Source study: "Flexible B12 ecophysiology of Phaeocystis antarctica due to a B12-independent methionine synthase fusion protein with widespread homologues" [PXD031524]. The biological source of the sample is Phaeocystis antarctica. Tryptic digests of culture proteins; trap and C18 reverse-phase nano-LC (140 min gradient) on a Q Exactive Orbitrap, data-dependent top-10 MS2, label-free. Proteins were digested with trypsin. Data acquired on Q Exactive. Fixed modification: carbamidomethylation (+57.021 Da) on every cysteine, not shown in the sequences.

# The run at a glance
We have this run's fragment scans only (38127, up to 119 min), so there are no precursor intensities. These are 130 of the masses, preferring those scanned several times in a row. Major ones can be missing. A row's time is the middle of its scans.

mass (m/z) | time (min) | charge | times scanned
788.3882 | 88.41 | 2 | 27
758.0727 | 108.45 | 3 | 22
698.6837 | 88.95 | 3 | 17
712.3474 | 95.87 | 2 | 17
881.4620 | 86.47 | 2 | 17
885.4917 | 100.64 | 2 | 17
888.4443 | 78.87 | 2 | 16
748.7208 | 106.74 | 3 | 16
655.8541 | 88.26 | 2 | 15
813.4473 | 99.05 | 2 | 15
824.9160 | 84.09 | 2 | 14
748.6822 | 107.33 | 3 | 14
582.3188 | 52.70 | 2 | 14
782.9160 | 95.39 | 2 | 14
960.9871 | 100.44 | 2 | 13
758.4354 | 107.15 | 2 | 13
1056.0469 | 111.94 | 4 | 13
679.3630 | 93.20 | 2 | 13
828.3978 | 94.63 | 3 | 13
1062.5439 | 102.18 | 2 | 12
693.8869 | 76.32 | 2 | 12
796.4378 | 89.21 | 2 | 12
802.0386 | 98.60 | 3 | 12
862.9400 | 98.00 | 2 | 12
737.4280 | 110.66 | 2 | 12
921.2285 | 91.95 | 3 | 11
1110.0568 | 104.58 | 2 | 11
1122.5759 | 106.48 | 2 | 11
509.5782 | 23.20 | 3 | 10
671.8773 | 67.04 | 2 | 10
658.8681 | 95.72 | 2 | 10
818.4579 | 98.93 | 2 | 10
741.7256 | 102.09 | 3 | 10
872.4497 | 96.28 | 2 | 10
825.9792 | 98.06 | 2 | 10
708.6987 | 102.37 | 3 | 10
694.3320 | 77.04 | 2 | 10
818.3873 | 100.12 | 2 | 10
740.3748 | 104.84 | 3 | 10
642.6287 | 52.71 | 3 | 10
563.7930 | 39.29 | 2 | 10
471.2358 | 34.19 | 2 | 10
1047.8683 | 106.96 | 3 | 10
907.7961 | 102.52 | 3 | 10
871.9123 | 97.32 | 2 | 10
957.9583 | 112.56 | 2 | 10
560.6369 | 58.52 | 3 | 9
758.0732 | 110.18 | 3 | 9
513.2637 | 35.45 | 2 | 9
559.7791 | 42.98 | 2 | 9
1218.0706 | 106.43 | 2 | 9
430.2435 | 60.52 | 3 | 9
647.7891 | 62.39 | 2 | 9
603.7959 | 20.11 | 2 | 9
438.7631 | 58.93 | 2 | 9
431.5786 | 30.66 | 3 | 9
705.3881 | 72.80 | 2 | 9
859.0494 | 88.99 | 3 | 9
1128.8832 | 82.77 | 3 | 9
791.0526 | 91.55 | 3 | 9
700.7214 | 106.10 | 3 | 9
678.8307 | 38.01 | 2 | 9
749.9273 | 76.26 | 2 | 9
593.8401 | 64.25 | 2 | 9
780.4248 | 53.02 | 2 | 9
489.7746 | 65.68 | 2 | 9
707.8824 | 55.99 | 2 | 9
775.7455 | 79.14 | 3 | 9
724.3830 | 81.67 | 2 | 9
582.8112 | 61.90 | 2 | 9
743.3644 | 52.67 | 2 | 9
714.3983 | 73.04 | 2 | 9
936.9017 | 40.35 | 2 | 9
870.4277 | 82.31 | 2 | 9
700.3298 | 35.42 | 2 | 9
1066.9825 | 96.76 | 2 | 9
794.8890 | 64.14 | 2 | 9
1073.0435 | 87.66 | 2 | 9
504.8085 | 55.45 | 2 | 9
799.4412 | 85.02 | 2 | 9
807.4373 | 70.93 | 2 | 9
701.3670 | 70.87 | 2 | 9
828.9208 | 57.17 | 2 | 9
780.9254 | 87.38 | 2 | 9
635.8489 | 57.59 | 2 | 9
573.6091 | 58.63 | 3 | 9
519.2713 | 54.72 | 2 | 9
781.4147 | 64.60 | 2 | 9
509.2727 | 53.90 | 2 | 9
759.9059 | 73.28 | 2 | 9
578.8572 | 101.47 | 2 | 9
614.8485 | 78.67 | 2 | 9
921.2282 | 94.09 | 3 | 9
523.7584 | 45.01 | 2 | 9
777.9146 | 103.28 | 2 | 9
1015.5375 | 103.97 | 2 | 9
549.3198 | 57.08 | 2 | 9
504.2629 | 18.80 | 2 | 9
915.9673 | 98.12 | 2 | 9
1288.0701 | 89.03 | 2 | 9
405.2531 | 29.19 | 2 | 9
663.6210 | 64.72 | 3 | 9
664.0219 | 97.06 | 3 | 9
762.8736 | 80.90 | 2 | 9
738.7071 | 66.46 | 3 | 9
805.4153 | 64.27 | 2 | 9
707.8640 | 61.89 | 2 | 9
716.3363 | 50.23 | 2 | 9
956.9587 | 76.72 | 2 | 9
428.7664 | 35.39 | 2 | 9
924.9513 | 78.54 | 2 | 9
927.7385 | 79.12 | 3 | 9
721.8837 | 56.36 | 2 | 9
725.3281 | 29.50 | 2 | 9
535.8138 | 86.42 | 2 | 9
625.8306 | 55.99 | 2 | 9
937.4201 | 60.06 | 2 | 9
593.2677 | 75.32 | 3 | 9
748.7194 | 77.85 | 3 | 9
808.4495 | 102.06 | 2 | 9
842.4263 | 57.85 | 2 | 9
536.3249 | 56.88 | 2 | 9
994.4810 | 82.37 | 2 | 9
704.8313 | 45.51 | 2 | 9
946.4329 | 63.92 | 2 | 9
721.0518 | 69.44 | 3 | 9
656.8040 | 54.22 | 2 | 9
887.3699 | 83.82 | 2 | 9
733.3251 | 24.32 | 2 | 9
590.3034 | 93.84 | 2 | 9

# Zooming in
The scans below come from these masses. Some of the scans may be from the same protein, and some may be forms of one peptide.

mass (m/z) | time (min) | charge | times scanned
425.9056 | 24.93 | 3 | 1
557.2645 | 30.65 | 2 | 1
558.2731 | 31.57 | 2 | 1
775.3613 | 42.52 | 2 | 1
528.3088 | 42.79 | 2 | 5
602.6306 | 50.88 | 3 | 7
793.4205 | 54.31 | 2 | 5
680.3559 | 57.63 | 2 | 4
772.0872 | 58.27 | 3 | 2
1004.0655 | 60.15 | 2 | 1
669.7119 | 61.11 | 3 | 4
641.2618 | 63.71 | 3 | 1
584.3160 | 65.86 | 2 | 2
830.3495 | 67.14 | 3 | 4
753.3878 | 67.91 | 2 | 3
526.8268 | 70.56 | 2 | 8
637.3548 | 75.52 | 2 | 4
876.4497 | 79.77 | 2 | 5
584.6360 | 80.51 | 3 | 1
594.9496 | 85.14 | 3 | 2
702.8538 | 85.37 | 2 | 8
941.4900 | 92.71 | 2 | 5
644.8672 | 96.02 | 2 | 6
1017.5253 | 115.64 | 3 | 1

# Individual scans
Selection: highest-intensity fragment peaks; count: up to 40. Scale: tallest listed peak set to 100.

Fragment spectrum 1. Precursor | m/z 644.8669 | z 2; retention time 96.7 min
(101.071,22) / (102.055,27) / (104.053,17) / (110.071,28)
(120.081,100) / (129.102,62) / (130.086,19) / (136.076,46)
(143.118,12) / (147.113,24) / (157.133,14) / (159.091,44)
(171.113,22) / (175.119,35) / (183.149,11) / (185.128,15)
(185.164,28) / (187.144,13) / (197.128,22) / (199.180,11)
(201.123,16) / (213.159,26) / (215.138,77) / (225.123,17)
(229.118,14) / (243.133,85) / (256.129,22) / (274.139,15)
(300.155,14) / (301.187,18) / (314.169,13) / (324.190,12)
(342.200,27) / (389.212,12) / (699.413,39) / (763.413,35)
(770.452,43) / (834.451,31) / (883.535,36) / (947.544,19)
Assigned peaks:
175.119,y1
763.413,y7
834.451,y8
243.133,b2
342.200,b3
699.413,y7-CH4SO
770.452,y8-CH4SO
883.535,y9-CH4SO
225.123,b2-H2O
324.190,b3-H2O
102.055,a1
215.138,a2
104.053,imm. M
Matches: {"ELVLAGLLM(ox)ASR": "fairly confident"}

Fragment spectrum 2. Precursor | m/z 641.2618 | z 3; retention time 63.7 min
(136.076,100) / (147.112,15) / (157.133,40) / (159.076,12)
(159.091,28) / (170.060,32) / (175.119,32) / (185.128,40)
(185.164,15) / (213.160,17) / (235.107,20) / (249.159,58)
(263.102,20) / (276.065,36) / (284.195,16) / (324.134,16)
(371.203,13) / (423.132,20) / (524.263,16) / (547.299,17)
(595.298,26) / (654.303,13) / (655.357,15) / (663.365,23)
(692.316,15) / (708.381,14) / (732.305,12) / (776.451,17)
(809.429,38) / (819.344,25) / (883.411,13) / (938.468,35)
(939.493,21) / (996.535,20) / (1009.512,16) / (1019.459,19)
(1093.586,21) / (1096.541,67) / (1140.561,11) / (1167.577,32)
Assigned peaks:
147.112,y1
371.203,y3
235.107,y4-NH3 2+
249.159,a2
423.132,CDF internal
136.076,imm. Y
Matches: {"YICDFADEFM(ox)QDHSK": "tentative"}

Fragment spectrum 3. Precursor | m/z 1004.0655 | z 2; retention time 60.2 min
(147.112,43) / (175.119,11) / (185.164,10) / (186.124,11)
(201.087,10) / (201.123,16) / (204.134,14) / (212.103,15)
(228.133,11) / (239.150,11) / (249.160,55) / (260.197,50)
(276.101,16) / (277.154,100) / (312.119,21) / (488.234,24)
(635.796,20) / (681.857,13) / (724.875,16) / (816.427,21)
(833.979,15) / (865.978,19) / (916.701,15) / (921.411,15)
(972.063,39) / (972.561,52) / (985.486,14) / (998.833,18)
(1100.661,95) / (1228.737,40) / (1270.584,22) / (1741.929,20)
Assigned peaks:
147.112,y1
260.197,y2
1100.661,y10
1228.737,y11
277.154,b2
724.875,b12 2+
249.160,a2
972.063,parent-CH4SO 2+
201.123,VT internal
228.133,VQ internal
276.101,QM(ox) internal
972.561,parent-CH4SO 2+ iso1
Matches: {"YLVQM(ox)QKPLTTEVTVLK": "fairly confident"}

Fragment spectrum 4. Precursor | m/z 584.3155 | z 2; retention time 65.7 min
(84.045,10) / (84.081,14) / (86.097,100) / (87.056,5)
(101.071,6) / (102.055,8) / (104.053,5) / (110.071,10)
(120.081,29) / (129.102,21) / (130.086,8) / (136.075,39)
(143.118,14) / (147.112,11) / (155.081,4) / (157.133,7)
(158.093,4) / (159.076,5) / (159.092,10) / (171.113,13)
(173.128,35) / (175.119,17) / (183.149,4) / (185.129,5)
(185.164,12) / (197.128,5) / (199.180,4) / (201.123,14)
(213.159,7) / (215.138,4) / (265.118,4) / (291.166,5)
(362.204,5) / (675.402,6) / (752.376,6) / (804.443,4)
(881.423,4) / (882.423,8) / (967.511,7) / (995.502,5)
Assigned peaks:
147.112,y1
291.166,y3
362.204,y4
675.402,y7
804.443,y8
967.511,y9
201.123,b2
129.102,y1-H2O
130.086,y1-NH3
173.128,a2
157.133,LA-CO internal
159.076,AS internal
185.129,LA internal
84.045,imm. E-H2O
84.081,imm. K-NH3
86.097,imm. L/I
102.055,imm. E
136.075,imm. Y
Matches: {"SLYESLLASGK": "confident"}

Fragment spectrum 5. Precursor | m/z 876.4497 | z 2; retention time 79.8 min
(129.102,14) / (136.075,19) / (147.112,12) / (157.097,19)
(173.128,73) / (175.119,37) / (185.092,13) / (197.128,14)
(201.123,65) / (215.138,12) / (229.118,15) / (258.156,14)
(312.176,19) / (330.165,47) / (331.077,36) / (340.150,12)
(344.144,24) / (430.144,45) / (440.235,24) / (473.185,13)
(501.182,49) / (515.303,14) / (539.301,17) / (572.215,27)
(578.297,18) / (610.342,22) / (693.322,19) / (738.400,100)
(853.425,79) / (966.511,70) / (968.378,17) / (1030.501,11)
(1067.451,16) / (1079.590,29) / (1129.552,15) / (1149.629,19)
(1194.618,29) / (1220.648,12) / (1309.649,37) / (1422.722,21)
Assigned peaks:
175.119,y1
312.176,y2
440.235,y3
539.301,y4
610.342,y5
738.400,y7
853.425,y8
966.511,y9
1079.590,y10
1194.618,y11
1309.649,y12
1422.722,y13
201.123,b2
330.165,b3
173.128,a2
229.118,VE internal
344.144,LDD internal
473.185,ELDD internal
Matches: {"TVELDDLLDGAAVQHR": "confident"}

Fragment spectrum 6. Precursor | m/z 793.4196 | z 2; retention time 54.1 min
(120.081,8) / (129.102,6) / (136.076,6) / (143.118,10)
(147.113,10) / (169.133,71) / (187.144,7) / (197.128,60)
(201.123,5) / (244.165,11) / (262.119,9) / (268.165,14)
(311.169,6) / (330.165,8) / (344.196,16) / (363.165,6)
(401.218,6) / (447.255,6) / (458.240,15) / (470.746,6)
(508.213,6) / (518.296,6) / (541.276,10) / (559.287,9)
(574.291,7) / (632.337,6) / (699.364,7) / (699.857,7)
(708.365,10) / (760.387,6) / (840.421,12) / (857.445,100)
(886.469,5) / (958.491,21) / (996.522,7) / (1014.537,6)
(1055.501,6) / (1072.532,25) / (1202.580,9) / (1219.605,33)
Assigned peaks:
147.113,y1
447.255,y4
518.296,y5
632.337,y6
760.387,y8
857.445,y9
958.491,y10
1072.532,y11
1219.605,y12
708.365,y14 2+
268.165,b3
129.102,y1-H2O
840.421,y9-NH3
470.746,y10-H2O 2+
1055.501,y11-NH3
1202.580,y12-NH3
699.364,y14-H2O 2+
699.857,y14-NH3 2+
143.118,a2
169.133,PV-CO internal
197.128,PV internal
262.119,FN internal
344.196,PVF internal
363.165,FNT internal
458.240,PVFN internal
559.287,PVFNT internal
120.081,imm. F
Matches: {"GIPVFNTPGANANSVK": "confident"}

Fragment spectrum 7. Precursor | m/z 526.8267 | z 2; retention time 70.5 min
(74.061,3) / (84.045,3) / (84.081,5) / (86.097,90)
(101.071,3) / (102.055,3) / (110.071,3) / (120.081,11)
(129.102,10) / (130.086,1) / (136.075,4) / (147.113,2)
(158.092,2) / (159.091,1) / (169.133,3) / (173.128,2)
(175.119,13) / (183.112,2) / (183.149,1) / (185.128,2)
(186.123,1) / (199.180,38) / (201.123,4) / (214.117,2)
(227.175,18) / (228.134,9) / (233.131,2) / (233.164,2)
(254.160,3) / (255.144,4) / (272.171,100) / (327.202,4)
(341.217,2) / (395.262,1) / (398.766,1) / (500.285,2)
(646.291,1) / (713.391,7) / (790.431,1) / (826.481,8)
Assigned peaks: no ion series assigned
Matches: unassigned

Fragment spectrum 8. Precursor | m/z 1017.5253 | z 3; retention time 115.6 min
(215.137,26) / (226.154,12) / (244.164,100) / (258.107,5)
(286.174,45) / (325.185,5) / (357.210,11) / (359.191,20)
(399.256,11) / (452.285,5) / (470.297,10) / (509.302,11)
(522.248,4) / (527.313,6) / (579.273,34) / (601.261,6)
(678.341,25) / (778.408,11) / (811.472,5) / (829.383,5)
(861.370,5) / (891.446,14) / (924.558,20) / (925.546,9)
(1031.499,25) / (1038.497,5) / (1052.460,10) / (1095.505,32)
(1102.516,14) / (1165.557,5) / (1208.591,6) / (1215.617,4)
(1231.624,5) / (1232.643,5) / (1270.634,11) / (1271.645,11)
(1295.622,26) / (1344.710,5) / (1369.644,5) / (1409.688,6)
Assigned peaks:
244.164,y2
359.191,y3
522.248,y4
579.273,y5
678.341,y6
891.446,y8
1038.497,y9
1095.505,y10
1208.591,y11
1295.622,y12
215.137,b2
286.174,b3
399.256,b4
470.297,b5
527.313,b6
811.472,b9
924.558,b10
1215.617,b13
226.154,y2-H2O
1231.624,y12-CH4SO
1344.710,y13-CH4SO
1409.688,y29-H2O 2+
452.285,b5-H2O
509.302,b6-H2O
258.107,ADA internal
Matches: {"TLAIAGLGNIGSM(ox)VADAALSLGM(ox)NVVGYDPK": "confident"}

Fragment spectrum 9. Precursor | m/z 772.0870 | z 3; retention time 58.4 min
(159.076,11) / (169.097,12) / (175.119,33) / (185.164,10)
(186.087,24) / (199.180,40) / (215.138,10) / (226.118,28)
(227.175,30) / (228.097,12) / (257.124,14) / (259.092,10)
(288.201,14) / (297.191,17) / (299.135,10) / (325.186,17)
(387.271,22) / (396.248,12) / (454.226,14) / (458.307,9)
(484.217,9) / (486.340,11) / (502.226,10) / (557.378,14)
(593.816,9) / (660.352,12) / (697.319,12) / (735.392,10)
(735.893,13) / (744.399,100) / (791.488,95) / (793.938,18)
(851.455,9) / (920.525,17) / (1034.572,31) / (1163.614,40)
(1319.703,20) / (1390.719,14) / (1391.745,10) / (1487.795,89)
Assigned peaks:
175.119,y1
288.201,y2
387.271,y3
486.340,y4
557.378,y5
791.488,y7
396.248,y7 2+
920.525,y8
1034.572,y9
1163.614,y10
1319.703,y12
660.352,y12 2+
1487.795,y14
744.399,y14 2+
793.938,y15 2+
227.175,b2
735.392,y14-H2O 2+
735.893,y14-NH3 2+
199.180,a2
159.076,TG internal
169.097,PA internal
186.087,GQ internal
215.138,LT internal
226.118,PAG internal
257.124,AGQ internal
325.186,QVP internal
454.226,PAGVE internal
Matches: {"LLTGSAGQVPAGVENEPHAVVLR": "confident"}

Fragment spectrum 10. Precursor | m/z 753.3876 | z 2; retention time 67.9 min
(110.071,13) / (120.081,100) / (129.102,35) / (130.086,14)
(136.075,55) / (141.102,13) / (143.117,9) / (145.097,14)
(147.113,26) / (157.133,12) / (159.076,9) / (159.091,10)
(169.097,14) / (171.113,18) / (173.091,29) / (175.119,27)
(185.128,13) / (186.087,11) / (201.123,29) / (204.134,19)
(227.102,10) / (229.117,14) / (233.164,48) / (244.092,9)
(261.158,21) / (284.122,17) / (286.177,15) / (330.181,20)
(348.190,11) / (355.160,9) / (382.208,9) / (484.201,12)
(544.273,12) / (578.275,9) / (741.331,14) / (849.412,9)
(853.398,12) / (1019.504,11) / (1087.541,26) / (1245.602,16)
Assigned peaks:
147.113,y1
1087.541,y10
544.273,y10 2+
1245.602,y12
261.158,b2
348.190,b3
129.102,y1-H2O
130.086,y1-NH3
330.181,b3-H2O
233.164,a2
284.122,PAD internal
355.160,APAD internal
484.201,PADAE internal
120.081,imm. F
159.091,imm. W
Matches: {"FLSAPADAEWATVK": "fairly confident"}

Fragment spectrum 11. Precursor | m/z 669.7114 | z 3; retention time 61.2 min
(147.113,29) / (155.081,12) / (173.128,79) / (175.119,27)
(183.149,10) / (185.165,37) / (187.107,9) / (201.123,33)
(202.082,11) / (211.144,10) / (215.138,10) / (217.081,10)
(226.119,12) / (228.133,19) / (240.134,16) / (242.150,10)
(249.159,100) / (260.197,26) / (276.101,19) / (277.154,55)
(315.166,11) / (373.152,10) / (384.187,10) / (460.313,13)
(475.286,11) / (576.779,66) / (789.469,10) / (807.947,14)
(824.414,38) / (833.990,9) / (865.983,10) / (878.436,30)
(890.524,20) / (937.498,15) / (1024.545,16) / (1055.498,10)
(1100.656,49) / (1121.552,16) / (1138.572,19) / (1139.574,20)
Same neutral mass as scan 3, at another charge. Shared peaks include that scan's b2, y1, y2 and y10.
Assigned peaks:
147.113,y1
260.197,y2
460.313,y4
789.469,y7
890.524,y8
1100.656,y10
865.983,y15 2+
277.154,b2
807.947,y14-NH3 2+
833.990,y15-CH4SO 2+
249.159,a2
Matches: {"YLVQM(ox)QKPLTTEVTVLK": "fairly confident"}

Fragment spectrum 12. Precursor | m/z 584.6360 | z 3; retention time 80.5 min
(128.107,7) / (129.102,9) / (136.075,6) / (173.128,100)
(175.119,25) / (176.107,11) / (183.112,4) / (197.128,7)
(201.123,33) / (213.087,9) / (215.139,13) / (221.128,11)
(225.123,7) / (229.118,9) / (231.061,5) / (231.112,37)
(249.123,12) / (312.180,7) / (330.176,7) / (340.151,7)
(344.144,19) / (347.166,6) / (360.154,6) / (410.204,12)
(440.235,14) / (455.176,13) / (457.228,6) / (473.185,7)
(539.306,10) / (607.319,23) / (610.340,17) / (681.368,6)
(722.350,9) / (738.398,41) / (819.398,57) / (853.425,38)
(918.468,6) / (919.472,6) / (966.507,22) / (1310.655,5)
Same neutral mass as scan 5, in a different charge state. The peaks in common include that scan's y1, y2, y3, y4, y5, y7, y8 and y9.
Assigned peaks:
175.119,y1
312.180,y2
440.235,y3
539.306,y4
610.340,y5
738.398,y7
853.425,y8
966.507,y9
201.123,b2
183.112,b2-H2O
173.128,a2
229.118,VE internal
231.061,DD internal
344.144,LDD internal
457.228,VELD internal
473.185,ELDD internal
Matches: {"TVELDDLLDGAAVQHR": "confident"}

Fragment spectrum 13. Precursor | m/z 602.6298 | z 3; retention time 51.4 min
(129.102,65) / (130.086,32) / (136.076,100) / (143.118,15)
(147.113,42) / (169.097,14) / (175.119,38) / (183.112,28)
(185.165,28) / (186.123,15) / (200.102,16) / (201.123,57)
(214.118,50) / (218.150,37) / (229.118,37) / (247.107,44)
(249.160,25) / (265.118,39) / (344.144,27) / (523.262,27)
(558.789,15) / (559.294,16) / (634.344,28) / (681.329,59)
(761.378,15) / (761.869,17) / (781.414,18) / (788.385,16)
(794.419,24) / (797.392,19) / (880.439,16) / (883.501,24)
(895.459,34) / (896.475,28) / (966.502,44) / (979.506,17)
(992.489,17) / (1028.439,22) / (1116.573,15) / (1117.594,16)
Assigned peaks:
147.113,y1
218.150,y2
880.439,y8
979.506,y9
1116.573,y10
558.789,y10 2+
214.118,b3
129.102,y1-H2O
130.086,y1-NH3
201.123,y2-NH3
186.123,a3
136.076,imm. Y
559.294,y10 2+ iso1
Matches: {"GGVASGFNHVE(me)EGAYVAK": "doubtful", "GGVASGFNHVEE(me)GAYVAK": "doubtful"}
The site of the modification is ambiguous.

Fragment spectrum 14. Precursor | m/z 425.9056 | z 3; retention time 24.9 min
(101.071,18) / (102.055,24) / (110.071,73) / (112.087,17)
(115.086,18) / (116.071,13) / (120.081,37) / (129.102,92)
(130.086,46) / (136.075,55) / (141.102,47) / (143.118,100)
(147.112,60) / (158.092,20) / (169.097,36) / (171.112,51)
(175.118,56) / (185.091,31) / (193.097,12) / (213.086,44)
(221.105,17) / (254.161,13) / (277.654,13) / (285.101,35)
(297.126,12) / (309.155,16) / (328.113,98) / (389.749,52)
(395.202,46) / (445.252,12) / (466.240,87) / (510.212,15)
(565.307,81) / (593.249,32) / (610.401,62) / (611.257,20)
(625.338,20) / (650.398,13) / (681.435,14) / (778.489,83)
Assigned peaks:
147.112,y1
610.401,y5
681.435,y6
778.489,y7
389.749,y7 2+
171.112,b2
565.307,b11 2+
129.102,y1-H2O
130.086,y1-NH3
143.118,a2
328.113,PDD internal
112.087,imm. R-NH3
Matches: {"VAPDDPAPRPIK": "fairly confident"}
Probably co-isolated: M(ox)HPQTVVAGYR, 3+, precursor 425.55. Ions: y1 175.118, b2 285.101, y3 395.202, y4 466.240, b4 510.212, b5 611.257

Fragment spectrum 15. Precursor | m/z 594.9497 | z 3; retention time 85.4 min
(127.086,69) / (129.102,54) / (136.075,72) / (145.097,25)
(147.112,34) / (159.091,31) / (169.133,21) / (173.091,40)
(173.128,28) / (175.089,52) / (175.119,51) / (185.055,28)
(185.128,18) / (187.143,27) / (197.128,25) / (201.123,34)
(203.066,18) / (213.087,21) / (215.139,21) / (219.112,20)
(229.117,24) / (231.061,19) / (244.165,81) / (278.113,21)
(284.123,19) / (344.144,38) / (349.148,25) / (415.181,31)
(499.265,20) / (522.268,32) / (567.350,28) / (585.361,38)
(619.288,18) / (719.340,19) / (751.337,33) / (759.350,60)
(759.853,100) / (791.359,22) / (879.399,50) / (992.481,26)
Assigned peaks:
147.112,y1
244.165,y2
879.399,y7
992.481,y8
231.061,b2
344.144,b3
415.181,b4
791.359,b7
129.102,y1-H2O
203.066,a2
349.148,AYN internal
136.075,imm. Y
Matches: {"DDIAYNVIDMQNFPK": "confident"}

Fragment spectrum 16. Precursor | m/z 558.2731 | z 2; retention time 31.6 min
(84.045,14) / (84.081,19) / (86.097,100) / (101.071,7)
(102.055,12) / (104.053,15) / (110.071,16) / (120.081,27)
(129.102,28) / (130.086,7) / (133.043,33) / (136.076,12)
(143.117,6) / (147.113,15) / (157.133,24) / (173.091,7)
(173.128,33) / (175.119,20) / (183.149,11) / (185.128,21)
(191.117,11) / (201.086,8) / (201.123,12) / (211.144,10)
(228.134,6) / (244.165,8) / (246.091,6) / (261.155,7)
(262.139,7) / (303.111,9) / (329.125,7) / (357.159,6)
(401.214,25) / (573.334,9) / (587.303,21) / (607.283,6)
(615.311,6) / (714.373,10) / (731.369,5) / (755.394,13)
Assigned peaks:
147.113,y1
262.139,y2
587.303,y5
755.394,y7
201.123,b2
129.102,y1-H2O
130.086,y1-NH3
173.128,a2
329.125,CPA internal
84.081,imm. K-NH3
86.097,imm. L/I
133.043,imm. C(cam)
Matches: {"SICPAPLDDK": "confident"}

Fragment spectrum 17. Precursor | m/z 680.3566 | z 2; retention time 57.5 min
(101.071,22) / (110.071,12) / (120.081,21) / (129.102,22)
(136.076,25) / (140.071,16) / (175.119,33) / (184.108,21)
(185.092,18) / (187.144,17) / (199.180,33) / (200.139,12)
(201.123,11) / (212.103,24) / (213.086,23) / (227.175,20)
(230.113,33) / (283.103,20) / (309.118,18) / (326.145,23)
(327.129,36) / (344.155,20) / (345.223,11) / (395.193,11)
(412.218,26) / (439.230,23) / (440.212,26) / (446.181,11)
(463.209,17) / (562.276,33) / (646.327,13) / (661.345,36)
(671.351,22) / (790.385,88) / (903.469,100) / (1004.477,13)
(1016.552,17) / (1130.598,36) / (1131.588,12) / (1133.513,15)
Assigned peaks:
175.119,y1
463.209,y3
562.276,y4
661.345,y5
790.385,y6
903.469,y7
1016.552,y8
1130.598,y9
230.113,b2
344.155,b3
446.181,y3-NH3
212.103,b2-H2O
213.086,b2-NH3
326.145,b3-H2O
327.129,b3-NH3
439.230,b4-H2O
440.212,b4-NH3
101.071,a1
671.351,parent-H2O 2+
199.180,II-CO internal
227.175,II internal
Matches: {"QTNIIEVVCQR": "tentative", "QTNLIEVVCQR": "tentative"}
Mass alone cannot separate the I and L versions.

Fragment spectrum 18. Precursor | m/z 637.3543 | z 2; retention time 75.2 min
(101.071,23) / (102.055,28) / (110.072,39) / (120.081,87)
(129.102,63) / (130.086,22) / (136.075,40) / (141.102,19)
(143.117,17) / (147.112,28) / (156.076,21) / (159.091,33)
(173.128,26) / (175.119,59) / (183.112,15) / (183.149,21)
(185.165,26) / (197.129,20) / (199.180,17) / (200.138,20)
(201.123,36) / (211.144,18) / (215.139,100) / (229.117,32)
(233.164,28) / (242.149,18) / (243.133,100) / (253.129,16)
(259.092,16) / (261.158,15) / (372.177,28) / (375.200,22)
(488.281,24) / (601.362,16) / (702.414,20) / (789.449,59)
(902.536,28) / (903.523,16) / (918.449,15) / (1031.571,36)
Assigned peaks:
175.119,y1
375.200,y3
488.281,y4
601.362,y5
702.414,y6
789.449,y7
902.536,y8
1031.571,y9
243.133,b2
372.177,b3
215.139,a2
102.055,imm. E
Matches: {"IEELSTLLAER": "confident"}

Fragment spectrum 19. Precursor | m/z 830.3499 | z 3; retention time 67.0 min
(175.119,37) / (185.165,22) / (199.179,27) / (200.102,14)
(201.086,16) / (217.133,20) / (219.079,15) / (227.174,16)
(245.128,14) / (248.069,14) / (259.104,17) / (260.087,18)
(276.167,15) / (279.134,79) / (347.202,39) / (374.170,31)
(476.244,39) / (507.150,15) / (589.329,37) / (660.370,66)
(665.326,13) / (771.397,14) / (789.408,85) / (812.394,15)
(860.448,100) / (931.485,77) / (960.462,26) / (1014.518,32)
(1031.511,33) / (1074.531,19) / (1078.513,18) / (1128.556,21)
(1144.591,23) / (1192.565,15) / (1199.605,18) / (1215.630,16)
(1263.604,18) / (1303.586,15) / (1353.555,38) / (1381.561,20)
Assigned peaks:
175.119,y1
276.167,y2
347.202,y3
476.244,y4
589.329,y5
660.370,y6
789.408,y7
860.448,y8
931.485,y9
1078.513,y10
1192.565,y11
1263.604,y12
260.087,b3
507.150,b5
771.397,y7-H2O
1014.518,y10-CH4SO
1199.605,y12-CH4SO
200.102,AQ internal
201.086,EA internal
217.133,PF-CO internal
219.079,M(ox)A internal
245.128,PF internal
248.069,SC internal
374.170,PFE internal
Matches: {"GDSCSPFEAQM(ox)ANM(ox)AAEALEATR": "confident"}

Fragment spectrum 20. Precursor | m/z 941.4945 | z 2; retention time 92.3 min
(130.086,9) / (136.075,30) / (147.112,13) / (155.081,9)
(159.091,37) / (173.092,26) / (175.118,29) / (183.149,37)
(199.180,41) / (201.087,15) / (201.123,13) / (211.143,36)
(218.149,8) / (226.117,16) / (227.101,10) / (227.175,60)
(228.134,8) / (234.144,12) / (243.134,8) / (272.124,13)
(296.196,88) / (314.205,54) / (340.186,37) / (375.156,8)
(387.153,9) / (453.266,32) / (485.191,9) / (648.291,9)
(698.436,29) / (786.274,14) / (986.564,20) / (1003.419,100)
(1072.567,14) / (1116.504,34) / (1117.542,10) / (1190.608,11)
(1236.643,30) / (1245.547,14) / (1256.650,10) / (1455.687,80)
Assigned peaks:
147.112,y1
218.149,y2
1003.419,y9
1116.504,y10
1245.547,y11
1455.687,y13
227.175,b2
314.205,b3
130.086,y1-NH3
201.123,y2-NH3
296.196,b3-H2O
199.180,a2
183.149,LP-CO internal
211.143,LP internal
227.101,PE internal
243.134,LE internal
340.186,PLE internal
453.266,LPLE internal
Matches: {"LLSLPLELPEEEEGDAK": "fairly confident"}

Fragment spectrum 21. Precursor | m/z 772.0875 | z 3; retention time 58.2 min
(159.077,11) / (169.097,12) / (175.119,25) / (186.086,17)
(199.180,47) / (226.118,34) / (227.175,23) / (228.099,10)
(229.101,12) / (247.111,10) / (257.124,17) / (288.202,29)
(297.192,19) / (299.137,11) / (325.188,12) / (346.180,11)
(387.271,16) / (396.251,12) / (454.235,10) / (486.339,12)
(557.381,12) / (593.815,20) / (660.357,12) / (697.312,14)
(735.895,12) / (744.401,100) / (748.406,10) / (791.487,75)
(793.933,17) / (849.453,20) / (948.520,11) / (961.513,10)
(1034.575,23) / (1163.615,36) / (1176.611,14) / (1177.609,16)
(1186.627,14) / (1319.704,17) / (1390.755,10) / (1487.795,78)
Same precursor as scan 9 and at about the same time. The peaks in common include that scan's y7 2+, y9, y10, y12, y12 2+, y14, y14 2+ and y15 2+.
Assigned peaks:
175.119,y1
288.202,y2
387.271,y3
486.339,y4
557.381,y5
791.487,y7
396.251,y7 2+
1034.575,y9
1163.615,y10
1319.704,y12
660.357,y12 2+
1487.795,y14
744.401,y14 2+
793.933,y15 2+
227.175,b2
735.895,y14-NH3 2+
849.453,y16-NH3 2+
199.180,a2
159.077,TG internal
169.097,PA internal
186.086,GQ internal
226.118,PAG internal
257.124,AGQ internal
325.188,QVP internal
Matches: {"LLTGSAGQVPAGVENEPHAVVLR": "confident"}

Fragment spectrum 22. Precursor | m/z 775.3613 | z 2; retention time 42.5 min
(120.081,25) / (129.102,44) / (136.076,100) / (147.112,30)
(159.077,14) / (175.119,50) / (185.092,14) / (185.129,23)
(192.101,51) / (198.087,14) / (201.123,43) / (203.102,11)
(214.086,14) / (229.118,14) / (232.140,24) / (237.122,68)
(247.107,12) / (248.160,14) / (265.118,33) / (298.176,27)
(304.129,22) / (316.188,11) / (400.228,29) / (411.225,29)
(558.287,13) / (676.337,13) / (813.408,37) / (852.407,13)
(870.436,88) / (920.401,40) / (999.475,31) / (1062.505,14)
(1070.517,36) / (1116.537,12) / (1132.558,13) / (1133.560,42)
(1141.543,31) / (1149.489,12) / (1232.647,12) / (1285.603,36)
Assigned peaks:
147.112,y1
248.160,y2
411.225,y3
558.287,y4
813.408,y7
870.436,y8
999.475,y9
1070.517,y10
1141.543,y11
1285.603,y13
265.118,b2
129.102,y1-H2O
247.107,b2-H2O
304.129,b3-H2O
237.122,a2
159.077,TG internal
120.081,imm. F
136.076,imm. Y
Matches: {"YTGSAAEGPASFYTK": "confident"}

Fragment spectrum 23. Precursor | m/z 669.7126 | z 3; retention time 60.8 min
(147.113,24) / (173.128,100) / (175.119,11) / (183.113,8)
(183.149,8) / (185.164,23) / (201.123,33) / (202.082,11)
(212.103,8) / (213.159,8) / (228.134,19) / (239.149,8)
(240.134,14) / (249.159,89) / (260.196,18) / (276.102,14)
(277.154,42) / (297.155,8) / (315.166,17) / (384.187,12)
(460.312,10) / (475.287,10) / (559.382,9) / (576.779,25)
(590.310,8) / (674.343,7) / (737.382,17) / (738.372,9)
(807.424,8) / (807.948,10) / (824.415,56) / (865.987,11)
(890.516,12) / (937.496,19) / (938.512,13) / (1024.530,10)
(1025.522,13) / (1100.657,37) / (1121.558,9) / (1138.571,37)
Same neutral mass as scan 3, at another charge. Recurring here: that scan's b2, y1, y2 and y10.
Assigned peaks:
147.113,y1
260.196,y2
460.312,y4
559.382,y5
890.516,y8
1100.657,y10
865.987,y15 2+
277.154,b2
807.948,y14-NH3 2+
249.159,a2
Matches: {"YLVQM(ox)QKPLTTEVTVLK": "fairly confident"}

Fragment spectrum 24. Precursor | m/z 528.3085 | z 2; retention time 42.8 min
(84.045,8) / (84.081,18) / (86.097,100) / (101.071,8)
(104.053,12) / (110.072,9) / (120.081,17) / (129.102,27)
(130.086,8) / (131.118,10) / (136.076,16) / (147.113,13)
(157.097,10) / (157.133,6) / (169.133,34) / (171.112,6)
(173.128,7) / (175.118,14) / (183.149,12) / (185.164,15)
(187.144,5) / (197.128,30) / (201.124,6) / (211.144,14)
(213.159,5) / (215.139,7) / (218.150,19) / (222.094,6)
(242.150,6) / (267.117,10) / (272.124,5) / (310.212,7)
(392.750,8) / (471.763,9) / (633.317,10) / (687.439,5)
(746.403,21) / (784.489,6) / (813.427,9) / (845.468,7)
Assigned peaks:
175.118,y1
633.317,y5
746.403,y6
845.468,y7
471.763,y8 2+
211.144,b2
310.212,b3
183.149,a2
84.045,imm. E-H2O
86.097,imm. L/I
Matches: {"LPVLESELR": "confident"}

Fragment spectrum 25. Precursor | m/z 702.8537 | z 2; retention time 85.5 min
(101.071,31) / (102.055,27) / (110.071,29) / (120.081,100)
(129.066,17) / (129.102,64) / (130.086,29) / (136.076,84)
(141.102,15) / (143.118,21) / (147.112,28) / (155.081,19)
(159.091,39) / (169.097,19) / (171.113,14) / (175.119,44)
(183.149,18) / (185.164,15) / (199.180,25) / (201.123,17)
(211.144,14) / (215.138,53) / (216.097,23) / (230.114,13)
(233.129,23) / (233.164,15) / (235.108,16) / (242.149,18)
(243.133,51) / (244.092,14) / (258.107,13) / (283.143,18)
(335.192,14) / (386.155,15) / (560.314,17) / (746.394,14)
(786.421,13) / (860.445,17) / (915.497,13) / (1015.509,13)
Assigned peaks:
147.112,y1
335.192,y3
1015.509,y8
243.133,b2
129.102,y1-H2O
130.086,y1-NH3
215.138,a2
101.071,imm. Q
102.055,imm. E
120.081,imm. F
136.076,imm. Y
Matches: {"IEFYQEFLTSK": "fairly confident"}

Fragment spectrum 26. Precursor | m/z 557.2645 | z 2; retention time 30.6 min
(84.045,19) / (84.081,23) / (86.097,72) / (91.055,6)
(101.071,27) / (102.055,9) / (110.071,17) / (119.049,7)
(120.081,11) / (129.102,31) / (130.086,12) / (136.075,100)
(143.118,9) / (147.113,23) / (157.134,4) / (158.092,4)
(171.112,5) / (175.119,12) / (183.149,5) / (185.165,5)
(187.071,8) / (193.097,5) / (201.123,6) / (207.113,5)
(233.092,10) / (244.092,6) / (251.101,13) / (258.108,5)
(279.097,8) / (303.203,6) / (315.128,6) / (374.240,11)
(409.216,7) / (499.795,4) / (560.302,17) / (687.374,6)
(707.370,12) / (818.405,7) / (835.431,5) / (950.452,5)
Assigned peaks:
147.113,y1
303.203,y3
374.240,y4
560.302,y6
707.370,y7
835.431,y8
950.452,y9
279.097,b2
129.102,y1-H2O
130.086,y1-NH3
818.405,y8-NH3
409.216,y8-H2O 2+
251.101,a2
187.071,GE internal
244.092,DQ internal
258.108,GEA internal
315.128,GEAG internal
84.045,imm. E-H2O
84.081,imm. K-NH3
101.071,imm. Q
102.055,imm. E
120.081,imm. F
136.075,imm. Y
Matches: {"YDQFGEAGVK": "confident"}

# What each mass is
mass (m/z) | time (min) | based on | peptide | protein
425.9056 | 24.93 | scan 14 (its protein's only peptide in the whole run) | VAPDDPAPRPIK | Ataxin 2 SM domain-containing protein (A0A7S0HSR3) (rests on one peptide)
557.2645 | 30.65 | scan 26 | YDQFGEAGVK | Uncharacterized protein (A0A7S0NGF3)
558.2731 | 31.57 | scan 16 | SICPAPLDDK | D-alanine--D-alanine ligase C-terminal domain-containing protein (A0A7S0HX27)
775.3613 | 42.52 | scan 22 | YTGSAAEGPASFYTK | Phosphoglycerate dehydrogenase (A0A7S0ELT1)
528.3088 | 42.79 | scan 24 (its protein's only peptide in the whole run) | LPVLESELR | Uncharacterized protein (A0A7S0HEE7) (rests on one peptide)
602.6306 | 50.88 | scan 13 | GGVASGFNHVE(me)EGAYVAK (only a guess) | Gelsolin-like domain-containing protein (A0A7S0HCW5), if the peptide is right
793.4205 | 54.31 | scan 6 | GIPVFNTPGANANSVK | Phosphoglycerate dehydrogenase (A0A7S0ELT1)
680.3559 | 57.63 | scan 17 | QTNIIEVVCQR (I or L uncertain) | Gelsolin-like domain-containing protein (A0A7S0HCW5)
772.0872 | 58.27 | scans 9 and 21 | LLTGSAGQVPAGVENEPHAVVLR | Phosphoglycerate dehydrogenase (A0A7S0ELT1)
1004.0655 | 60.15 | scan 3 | YLVQM(ox)QKPLTTEVTVLK | Gelsolin-like domain-containing protein (A0A7S0HCW5)
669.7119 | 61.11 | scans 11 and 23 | YLVQM(ox)QKPLTTEVTVLK | Gelsolin-like domain-containing protein (A0A7S0HCW5)
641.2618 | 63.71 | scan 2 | YICDFADEFM(ox)QDHSK (uncertain) | Phosphoglycerate dehydrogenase (A0A7S0ELT1), if the peptide is right
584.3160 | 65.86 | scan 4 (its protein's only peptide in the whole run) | SLYESLLASGK | Pentatricopeptide repeat-containing protein-mitochondrial domain-containing protein (A0A7S0I5D6) (rests on one peptide)
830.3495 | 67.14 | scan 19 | GDSCSPFEAQM(ox)ANM(ox)AAEALEATR | Gelsolin-like domain-containing protein (A0A7S0HCW5)
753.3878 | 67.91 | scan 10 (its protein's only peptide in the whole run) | FLSAPADAEWATVK | Uncharacterized protein (A0A7S0DZ57) (rests on one peptide)
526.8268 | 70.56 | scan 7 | unknown | -
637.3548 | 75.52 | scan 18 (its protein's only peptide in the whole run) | IEELSTLLAER | Uncharacterized protein (A0A7S0HWH5) (rests on one peptide)
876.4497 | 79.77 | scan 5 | TVELDDLLDGAAVQHR | Gelsolin-like domain-containing protein (A0A7S0HCW5)
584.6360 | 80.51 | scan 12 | TVELDDLLDGAAVQHR | Gelsolin-like domain-containing protein (A0A7S0HCW5)
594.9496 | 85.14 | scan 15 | DDIAYNVIDMQNFPK | Phosphoglycerate dehydrogenase (A0A7S0ELT1)
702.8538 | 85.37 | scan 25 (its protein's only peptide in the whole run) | IEFYQEFLTSK | rps6 (rests on one peptide)
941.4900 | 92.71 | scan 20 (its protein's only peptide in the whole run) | LLSLPLELPEEEEGDAK | Uncharacterized protein (A0A7S0HQF5) (rests on one peptide)
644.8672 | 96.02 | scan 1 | ELVLAGLLM(ox)ASR | Phosphoglycerate dehydrogenase (A0A7S0ELT1)
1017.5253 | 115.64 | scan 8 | TLAIAGLGNIGSM(ox)VADAALSLGM(ox)NVVGYDPK | Phosphoglycerate dehydrogenase (A0A7S0ELT1)

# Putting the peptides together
- Scans 1, 6, 8, 9, 15, 21 and 22: 6 peptides of Phosphoglycerate dehydrogenase (PANT1444_LOCUS9812, A0A7S0ELT1). These scans cover residues 4-26, 61-88, 132-162, 350-364 and 388-402 of its 409 residues. Scan 2 may belong here too.
- Scans 3, 5, 11, 12, 17, 19 and 23: 4 peptides of Gelsolin-like domain-containing protein (PANT1444_LOCUS3484, A0A7S0HCW5). These scans cover residues 124-139, 188-198, 220-242 and 349-365 of its 381 residues. Scan 13 may belong here too.